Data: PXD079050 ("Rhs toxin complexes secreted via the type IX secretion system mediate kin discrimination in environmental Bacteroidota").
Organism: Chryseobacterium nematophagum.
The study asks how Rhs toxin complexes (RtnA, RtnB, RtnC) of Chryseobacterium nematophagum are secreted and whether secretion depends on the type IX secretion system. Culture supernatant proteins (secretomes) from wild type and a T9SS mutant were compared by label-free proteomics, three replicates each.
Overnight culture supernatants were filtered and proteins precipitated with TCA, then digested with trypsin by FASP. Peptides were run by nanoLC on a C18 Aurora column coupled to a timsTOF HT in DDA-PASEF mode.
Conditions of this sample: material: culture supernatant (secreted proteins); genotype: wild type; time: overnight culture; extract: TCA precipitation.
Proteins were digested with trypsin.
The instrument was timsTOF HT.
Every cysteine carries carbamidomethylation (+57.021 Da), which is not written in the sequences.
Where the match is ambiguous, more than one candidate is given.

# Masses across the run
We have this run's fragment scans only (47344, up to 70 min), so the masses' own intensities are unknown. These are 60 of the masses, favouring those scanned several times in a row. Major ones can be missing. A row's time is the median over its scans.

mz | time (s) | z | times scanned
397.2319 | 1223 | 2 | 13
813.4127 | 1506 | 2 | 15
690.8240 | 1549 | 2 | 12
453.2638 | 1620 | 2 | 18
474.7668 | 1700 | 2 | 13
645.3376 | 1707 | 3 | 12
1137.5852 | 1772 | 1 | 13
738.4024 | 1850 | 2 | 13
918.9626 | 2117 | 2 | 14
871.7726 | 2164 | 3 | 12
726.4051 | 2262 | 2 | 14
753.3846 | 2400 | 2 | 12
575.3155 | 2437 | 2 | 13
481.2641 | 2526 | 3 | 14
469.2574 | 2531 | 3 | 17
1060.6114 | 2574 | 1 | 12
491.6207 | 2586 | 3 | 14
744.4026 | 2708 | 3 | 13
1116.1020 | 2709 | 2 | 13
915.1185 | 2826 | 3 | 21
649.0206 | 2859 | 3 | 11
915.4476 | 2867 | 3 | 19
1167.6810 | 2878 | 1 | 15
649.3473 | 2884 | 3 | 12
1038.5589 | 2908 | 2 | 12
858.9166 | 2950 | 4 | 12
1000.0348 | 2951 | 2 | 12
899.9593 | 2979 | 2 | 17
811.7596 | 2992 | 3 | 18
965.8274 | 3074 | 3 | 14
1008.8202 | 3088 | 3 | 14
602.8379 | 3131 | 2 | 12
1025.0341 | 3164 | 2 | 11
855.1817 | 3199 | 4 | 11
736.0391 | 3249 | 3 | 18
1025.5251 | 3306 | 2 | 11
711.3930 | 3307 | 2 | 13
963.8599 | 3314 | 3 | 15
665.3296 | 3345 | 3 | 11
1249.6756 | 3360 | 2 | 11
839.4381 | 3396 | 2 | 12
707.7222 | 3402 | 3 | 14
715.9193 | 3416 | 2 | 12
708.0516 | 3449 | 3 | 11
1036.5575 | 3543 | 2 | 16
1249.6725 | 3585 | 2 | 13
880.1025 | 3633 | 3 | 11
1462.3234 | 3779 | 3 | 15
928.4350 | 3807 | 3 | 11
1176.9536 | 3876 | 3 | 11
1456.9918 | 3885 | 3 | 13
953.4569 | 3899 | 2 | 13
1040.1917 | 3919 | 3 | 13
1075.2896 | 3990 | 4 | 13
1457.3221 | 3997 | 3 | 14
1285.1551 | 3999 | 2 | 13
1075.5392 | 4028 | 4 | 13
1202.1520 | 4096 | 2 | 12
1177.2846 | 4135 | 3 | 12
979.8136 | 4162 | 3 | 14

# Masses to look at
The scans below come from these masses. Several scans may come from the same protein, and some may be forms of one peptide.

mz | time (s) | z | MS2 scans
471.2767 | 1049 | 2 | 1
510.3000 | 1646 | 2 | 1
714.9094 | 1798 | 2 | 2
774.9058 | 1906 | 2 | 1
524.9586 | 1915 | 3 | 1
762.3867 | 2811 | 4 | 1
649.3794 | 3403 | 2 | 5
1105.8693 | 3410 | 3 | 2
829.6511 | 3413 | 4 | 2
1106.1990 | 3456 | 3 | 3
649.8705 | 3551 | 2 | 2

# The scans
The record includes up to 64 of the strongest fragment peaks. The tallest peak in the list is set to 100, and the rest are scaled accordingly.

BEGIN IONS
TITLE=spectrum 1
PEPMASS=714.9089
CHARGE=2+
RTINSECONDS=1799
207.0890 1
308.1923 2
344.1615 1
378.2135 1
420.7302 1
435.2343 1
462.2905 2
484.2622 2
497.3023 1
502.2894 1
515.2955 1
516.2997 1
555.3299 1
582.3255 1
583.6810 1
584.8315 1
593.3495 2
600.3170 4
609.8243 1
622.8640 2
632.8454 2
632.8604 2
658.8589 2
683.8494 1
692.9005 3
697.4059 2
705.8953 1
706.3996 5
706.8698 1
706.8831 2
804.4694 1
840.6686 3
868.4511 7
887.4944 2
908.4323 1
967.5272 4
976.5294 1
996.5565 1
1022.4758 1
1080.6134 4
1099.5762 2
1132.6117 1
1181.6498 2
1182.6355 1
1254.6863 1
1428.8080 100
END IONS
Assignment: SGVPREEIVLTTK
Chance of being right: 0.90
Not ruled out: none
From: Aldo/keto reductase (D1632_09640, A0A3M7LCY4)
Identified fragments:
- y_4, 462.29
- y_10 2+, 593.35
- b_8, 868.45
- b_9, 967.53
- b_9 2+, 484.26
- b_10, 1080.61
- b_11, 1181.65
- y_10-NH3 2+, 584.83
- b_11-H2O 2+, 582.33
- b_12-H2O 2+, 632.85
- prec-H2O 2+, 705.90
- prec-NH3 2+, 706.40
- prec, 1428.81

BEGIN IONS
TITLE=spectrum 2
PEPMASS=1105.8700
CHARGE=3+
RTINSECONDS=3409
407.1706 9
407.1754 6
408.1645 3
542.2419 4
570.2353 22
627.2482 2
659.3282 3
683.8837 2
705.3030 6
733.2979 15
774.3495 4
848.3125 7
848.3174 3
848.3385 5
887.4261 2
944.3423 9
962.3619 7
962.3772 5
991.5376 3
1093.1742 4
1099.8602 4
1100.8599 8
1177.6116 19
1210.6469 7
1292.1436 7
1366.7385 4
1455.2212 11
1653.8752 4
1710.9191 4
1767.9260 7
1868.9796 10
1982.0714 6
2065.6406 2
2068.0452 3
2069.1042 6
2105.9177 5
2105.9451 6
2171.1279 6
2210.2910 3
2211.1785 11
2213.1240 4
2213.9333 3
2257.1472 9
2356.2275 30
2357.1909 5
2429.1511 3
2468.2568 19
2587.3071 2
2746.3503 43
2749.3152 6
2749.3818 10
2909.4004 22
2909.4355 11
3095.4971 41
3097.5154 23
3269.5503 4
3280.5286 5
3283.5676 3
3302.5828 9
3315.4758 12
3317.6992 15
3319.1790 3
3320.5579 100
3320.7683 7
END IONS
Assignment: GYWYYDNPSTSLTGGTWRPLLLDACSPKP
Chance of being right: 0.99
Not ruled out: none
From: Uncharacterized protein (D1632_15970, A0A3M7LAI7)
Identified fragments:
- y_6, 659.33
- y_7, 774.35
- y_8, 887.43
- y_11, 1210.65
- y_12, 1366.74
- y_12 2+, 683.88
- y_14, 1653.88
- y_15, 1710.92
- y_16, 1767.93
- y_17, 1868.98
- y_18, 1982.07
- y_18 2+, 991.54
- y_19, 2069.10
- y_21, 2257.15
- y_22 2+, 1177.61
- y_23, 2468.26
- y_24 2+, 1292.14
- y_25, 2746.35
- y_26, 2909.40
- y_26 2+, 1455.22
- y_27, 3095.50
- b_3, 407.17
- b_4, 570.24
- b_5, 733.30
- b_6, 848.32
- b_7, 962.36
- b_18, 2105.95
- b_21, 2429.15
- b_7-H2O, 944.34
- a_4, 542.24
- a_5, 705.30
- prec-H2O 3+, 1099.86

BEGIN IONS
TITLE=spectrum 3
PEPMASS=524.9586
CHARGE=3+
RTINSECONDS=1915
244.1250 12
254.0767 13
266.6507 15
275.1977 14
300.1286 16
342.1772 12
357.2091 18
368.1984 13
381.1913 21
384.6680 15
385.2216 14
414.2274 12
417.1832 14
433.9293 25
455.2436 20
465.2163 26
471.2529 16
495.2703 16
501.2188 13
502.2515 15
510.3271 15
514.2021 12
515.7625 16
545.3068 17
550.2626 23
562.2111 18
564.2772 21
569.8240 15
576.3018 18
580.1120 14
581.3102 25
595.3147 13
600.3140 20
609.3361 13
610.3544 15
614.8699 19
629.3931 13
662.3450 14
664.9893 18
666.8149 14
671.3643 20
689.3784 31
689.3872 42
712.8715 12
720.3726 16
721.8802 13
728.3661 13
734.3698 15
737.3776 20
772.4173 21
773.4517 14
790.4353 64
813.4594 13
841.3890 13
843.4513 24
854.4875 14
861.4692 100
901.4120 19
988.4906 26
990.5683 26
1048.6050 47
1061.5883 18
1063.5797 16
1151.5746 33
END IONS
Assignment: IGNAGVSIATLDDAKK
Chance of being right: 0.90
Not ruled out: none
From: Fused isobutyryl-CoA mutase (icmF, A0A3M7TJB7)
Identified fragments:
- y_5, 576.30
- y_6, 689.39
- y_7, 790.44
- y_8, 861.47
- y_10, 1061.59
- y_7-H2O, 772.42
- y_15-NH3 2+, 721.88
- b_7-H2O, 581.31
- NAGV internal, 342.18

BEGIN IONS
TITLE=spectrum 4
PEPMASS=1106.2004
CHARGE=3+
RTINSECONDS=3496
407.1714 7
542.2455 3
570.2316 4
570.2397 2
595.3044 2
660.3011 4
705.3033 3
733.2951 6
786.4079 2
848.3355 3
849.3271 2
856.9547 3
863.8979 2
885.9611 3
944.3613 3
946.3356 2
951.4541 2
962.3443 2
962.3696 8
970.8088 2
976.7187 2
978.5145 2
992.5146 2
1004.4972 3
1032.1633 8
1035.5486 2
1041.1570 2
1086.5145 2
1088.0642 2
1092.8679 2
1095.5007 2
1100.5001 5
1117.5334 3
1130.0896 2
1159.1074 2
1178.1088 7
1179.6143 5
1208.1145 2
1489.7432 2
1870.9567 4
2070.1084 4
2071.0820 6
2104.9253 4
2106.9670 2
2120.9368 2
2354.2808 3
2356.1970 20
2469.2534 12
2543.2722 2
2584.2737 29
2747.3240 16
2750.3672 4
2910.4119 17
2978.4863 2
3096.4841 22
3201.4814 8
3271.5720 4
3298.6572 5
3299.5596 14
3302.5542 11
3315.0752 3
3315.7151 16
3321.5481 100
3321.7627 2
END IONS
Assignment: none found

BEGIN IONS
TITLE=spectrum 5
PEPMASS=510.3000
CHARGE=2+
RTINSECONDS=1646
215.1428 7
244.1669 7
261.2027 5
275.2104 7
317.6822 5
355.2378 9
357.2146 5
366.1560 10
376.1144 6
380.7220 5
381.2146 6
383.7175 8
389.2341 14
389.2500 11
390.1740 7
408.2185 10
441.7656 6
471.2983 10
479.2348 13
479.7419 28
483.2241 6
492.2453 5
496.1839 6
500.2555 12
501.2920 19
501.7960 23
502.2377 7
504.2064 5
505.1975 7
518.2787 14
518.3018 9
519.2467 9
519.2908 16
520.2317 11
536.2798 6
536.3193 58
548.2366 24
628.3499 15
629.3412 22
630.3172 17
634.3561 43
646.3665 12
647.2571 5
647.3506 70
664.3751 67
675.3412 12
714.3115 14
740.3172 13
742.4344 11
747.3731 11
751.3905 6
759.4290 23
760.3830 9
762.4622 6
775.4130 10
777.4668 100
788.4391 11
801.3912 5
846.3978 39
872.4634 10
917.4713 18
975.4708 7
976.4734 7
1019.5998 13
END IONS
Assignment: ELLQFNKK
Chance of being right: 0.98
Not ruled out: none
From: TolC family protein (D1632_12130, A0A3M7L6L6)
Identified fragments:
- y_2, 275.21
- y_3, 389.25
- y_4, 536.32
- y_5, 664.38
- y_6, 777.47
- y_6 2+, 389.23
- y_4-NH3, 519.29
- y_5-NH3, 647.35
- y_6-NH3 2+, 380.72
- a_2, 215.14
- prec-H2O 2+, 501.29
- QFN internal, 390.17
- prec-H2O 2+ iso1, 501.80

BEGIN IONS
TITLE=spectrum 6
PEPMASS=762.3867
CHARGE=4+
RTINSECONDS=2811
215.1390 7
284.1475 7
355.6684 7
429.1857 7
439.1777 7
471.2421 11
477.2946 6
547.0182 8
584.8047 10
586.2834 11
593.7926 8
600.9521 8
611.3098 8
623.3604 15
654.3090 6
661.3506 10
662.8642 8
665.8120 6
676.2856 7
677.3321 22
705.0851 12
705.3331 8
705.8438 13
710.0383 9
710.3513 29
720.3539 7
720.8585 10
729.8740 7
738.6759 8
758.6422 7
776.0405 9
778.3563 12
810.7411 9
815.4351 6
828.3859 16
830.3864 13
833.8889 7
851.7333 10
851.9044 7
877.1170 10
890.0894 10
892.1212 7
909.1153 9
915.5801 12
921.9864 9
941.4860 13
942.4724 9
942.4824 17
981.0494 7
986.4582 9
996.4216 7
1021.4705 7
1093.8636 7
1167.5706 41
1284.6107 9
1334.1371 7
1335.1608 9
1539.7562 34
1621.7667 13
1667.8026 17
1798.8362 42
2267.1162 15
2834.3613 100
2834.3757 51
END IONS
Assignment: IVPAVNQIEFHPGYWQPELTEYCKK
Chance of being right: 0.60
Not ruled out: something else (confidence 0.40)
From: Aldo/keto reductase (D1632_09640, A0A3M7LCY4), if the peptide is right
Identified fragments:
- y_6, 828.39
- y_7, 941.49
- y_7 2+, 471.24
- y_9, 1167.57
- y_14, 1798.84
- y_23, 2834.36
- y_5-NH3 2+, 355.67

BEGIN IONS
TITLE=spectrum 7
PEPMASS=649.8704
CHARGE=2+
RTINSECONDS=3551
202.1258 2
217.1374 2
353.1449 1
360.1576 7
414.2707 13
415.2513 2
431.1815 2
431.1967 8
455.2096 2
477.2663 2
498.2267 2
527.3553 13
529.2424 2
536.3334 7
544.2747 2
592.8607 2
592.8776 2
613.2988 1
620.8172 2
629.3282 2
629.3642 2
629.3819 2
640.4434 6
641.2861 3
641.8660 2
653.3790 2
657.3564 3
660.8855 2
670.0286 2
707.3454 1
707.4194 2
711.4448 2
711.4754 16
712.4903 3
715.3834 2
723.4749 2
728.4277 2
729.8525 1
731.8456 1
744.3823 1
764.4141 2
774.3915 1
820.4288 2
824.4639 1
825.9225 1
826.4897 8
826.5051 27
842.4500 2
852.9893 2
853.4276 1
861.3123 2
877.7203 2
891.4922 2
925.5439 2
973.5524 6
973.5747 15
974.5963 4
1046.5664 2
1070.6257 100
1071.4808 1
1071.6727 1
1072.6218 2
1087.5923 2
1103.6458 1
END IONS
Assignment: DLPFN[Deamidated]AILPVAK
Chance of being right: 0.99
Not ruled out: none
From: Uncharacterized protein (D1632_11750, A0A3M7L6T1)
Identified fragments:
- y_4, 414.27
- y_5, 527.36
- y_6, 640.44
- y_7, 711.48
- y_8, 826.51
- y_9, 973.57
- y_10, 1070.63
- b_6-H2O, 641.29
- PFN[Deamidated] internal, 360.16
- PFN[Deamidated]AI internal, 544.27

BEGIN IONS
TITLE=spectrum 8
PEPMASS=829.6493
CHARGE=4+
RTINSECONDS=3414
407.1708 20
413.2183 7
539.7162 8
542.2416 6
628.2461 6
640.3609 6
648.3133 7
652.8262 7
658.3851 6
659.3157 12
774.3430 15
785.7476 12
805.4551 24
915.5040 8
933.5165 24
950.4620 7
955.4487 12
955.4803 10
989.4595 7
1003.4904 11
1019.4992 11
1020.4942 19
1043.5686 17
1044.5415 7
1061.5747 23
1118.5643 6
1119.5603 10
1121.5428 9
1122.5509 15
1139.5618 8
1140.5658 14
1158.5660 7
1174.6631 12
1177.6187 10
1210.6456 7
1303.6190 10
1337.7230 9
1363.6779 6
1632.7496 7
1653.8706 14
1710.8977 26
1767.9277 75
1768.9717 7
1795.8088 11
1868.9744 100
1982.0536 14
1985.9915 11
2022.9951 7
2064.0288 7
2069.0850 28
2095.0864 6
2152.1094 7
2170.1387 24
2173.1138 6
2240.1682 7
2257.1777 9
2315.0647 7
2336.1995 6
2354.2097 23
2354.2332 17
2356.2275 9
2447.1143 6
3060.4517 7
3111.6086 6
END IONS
Same neutral mass as scan 2, in a different charge state and at about the same time. Shared peaks include that scan's y_14, y_15, y_16, y_17, y_18, y_19, y_21 and y_22 2+.
Assignment: GYWYYDNPSTSLTGGTWRPLLLDACSPKP
Chance of being right: 0.90
Not ruled out: none
From: Uncharacterized protein (D1632_15970, A0A3M7LAI7)
Identified fragments:
- y_6, 659.32
- y_7, 774.34
- y_11, 1210.65
- y_14, 1653.87
- y_15, 1710.90
- y_16, 1767.93
- y_17, 1868.97
- y_18, 1982.05
- y_19, 2069.09
- y_20, 2170.14
- y_21, 2257.18
- y_22, 2354.21
- y_22 2+, 1177.62
- b_3, 407.17
- y_20-H2O, 2152.11
- y_21-NH3, 2240.17
- y_22-H2O, 2336.20

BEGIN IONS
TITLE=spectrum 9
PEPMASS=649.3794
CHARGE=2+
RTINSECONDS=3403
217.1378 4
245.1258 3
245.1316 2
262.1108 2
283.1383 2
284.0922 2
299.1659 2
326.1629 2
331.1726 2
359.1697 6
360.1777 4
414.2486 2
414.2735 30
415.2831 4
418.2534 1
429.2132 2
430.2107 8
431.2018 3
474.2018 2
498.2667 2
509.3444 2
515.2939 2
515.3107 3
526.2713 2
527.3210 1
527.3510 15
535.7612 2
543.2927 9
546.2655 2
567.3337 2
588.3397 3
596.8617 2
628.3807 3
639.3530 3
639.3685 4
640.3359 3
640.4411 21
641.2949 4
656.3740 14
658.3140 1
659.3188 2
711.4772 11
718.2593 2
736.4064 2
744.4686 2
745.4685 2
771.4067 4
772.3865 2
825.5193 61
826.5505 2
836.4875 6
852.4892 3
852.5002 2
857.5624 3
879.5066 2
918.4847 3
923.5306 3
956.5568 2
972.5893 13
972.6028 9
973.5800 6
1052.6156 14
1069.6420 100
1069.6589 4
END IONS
Compared with scan 7, this peptide measures about 0.98 Da lighter. Recurring here: that scan's y_4, y_5, y_6 and y_7. Shifted by that mass: that scan's y_8 to 825.52, y_9 to 972.59, y_10 to 1069.64.
Assignment: DLPFNAILPVAK
Chance of being right: 0.99
Not ruled out: none
From: Uncharacterized protein (D1632_11750, A0A3M7L6T1)
Identified fragments:
- y_4, 414.27
- y_5, 527.35
- y_6, 640.44
- y_7, 711.48
- y_8, 825.52
- y_9, 972.59
- y_10, 1069.64
- b_6, 658.31
- b_7, 771.41
- y_10-NH3, 1052.62
- b_6-NH3, 641.29
- PFN internal, 359.17
- PFNA internal, 430.21
- PFNAI internal, 543.29
- PFNAIL internal, 656.37

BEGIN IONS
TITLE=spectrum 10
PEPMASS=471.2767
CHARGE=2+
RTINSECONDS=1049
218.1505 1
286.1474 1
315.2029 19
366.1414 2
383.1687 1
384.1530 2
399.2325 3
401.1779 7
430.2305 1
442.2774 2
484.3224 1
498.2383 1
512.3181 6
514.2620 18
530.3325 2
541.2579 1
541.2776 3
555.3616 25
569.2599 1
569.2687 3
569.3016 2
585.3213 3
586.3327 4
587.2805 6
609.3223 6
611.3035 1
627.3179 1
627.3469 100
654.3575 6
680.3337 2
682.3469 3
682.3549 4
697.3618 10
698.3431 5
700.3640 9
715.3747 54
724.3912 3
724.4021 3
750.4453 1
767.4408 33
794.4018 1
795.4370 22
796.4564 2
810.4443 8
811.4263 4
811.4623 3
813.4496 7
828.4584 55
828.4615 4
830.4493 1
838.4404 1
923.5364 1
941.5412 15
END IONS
Assignment: IIERDPAK
Chance of being right: 0.99
Not ruled out: none
From: Uncharacterized protein (D1632_11750, A0A3M7L6T1)
Identified fragments:
- y_2, 218.15
- y_3, 315.20
- y_4, 430.23
- y_5, 586.33
- y_6, 715.37
- y_7, 828.46
- b_4, 512.32
- b_5, 627.35
- b_6, 724.40
- b_7, 795.44
- y_5-NH3, 569.30
- y_6-H2O, 697.36
- y_6-NH3, 698.34
- y_7-H2O, 810.44
- y_7-NH3, 811.43
- a_4, 484.32
- a_7, 767.44
- prec, 941.54
- ERD-H2O internal, 383.17
- IER internal, 399.23
- ERD internal, 401.18
- IERD internal, 514.26

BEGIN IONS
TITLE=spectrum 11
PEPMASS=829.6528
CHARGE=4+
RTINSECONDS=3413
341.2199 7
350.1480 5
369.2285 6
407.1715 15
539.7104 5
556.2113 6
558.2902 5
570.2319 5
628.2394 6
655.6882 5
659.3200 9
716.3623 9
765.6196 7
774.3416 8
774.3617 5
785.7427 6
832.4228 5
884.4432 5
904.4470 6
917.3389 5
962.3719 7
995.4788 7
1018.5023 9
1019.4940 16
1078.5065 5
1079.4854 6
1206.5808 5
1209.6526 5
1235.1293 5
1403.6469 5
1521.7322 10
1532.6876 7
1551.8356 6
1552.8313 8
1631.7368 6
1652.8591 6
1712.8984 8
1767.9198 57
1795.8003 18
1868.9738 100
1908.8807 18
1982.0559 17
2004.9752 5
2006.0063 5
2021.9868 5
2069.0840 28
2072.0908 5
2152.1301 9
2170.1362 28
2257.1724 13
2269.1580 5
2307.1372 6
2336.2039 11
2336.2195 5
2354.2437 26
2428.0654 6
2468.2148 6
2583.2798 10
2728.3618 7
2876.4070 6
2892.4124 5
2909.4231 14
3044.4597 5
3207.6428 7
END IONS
The same neutral mass as scan 2, in a different charge state and at about the same time. The peaks in common include that scan's y_6, y_7, y_16, y_17, y_18, y_19, y_21 and y_26.
Assignment: GYWYYDNPSTSLTGGTWRPLLLDACSPKP
Chance of being right: 0.99
Not ruled out: none
From: Uncharacterized protein (D1632_15970, A0A3M7LAI7)
Identified fragments:
- y_3, 341.22
- y_6, 659.32
- y_7, 774.34
- y_13, 1552.83
- y_16, 1767.92
- y_17, 1868.97
- y_18, 1982.06
- y_19, 2069.08
- y_20, 2170.14
- y_21, 2257.17
- y_22, 2354.24
- y_24, 2583.28
- y_26, 2909.42
- b_3, 407.17
- b_4, 570.23
- b_7, 962.37
- y_20-H2O, 2152.13
- y_22-H2O, 2336.20
- y_25-H2O, 2728.36
- y_26-NH3, 2892.41
- b_21-NH3 2+, 1206.58
- YW internal, 350.15
- WYYD internal, 628.24

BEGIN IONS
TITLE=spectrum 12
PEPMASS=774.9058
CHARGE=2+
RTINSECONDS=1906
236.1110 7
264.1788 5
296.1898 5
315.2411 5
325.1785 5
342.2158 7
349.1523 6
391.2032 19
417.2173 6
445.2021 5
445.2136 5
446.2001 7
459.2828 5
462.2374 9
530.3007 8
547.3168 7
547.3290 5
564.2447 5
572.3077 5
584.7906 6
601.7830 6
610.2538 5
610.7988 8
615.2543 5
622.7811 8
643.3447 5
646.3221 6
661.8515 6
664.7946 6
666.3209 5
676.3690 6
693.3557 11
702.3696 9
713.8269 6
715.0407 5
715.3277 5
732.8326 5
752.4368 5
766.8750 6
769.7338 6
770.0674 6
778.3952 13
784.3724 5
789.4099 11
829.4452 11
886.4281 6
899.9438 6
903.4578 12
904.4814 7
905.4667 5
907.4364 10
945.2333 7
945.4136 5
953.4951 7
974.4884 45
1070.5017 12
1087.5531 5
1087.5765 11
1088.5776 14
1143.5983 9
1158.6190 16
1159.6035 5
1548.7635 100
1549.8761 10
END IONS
Assignment: RSFENQVILADEK
Chance of being right: 0.90
Not ruled out: none
From: Beta-mannosidase B (D1632_13265, A0A3M7L746)
Identified fragments:
- b_3, 391.20
- b_8, 974.49
- b_9, 1087.58
- b_10, 1158.62
- b_9 iso1, 1088.58

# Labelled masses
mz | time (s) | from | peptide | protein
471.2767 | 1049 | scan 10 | IIERDPAK | Uncharacterized protein (A0A3M7L6T1)
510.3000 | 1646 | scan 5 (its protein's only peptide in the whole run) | ELLQFNKK | TolC family protein (A0A3M7L6L6) (rests on one peptide)
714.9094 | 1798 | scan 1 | SGVPREEIVLTTK | Aldo/keto reductase (A0A3M7LCY4)
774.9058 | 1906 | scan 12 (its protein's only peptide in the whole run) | RSFENQVILADEK | Beta-mannosidase B (A0A3M7L746) (rests on one peptide)
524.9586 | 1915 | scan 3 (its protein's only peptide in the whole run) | IGNAGVSIATLDDAKK | icmF (rests on one peptide)
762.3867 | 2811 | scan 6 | IVPAVNQIEFHPGYWQPELTEYCKK (uncertain) | Aldo/keto reductase (A0A3M7LCY4), if the peptide is right
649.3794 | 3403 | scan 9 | DLPFNAILPVAK | Uncharacterized protein (A0A3M7L6T1)
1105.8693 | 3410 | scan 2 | GYWYYDNPSTSLTGGTWRPLLLDACSPKP | Uncharacterized protein (A0A3M7LAI7)
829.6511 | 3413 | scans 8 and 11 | GYWYYDNPSTSLTGGTWRPLLLDACSPKP | Uncharacterized protein (A0A3M7LAI7)
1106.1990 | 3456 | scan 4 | unlabelled | -
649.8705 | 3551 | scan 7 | DLPFN[Deamidated]AILPVAK | Uncharacterized protein (A0A3M7L6T1)

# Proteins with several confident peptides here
- Scans 7, 9 and 10: 2 peptides of Uncharacterized protein (D1632_11750, A0A3M7L6T1). These scans cover residues 62-73 and 215-222 of its 250 residues.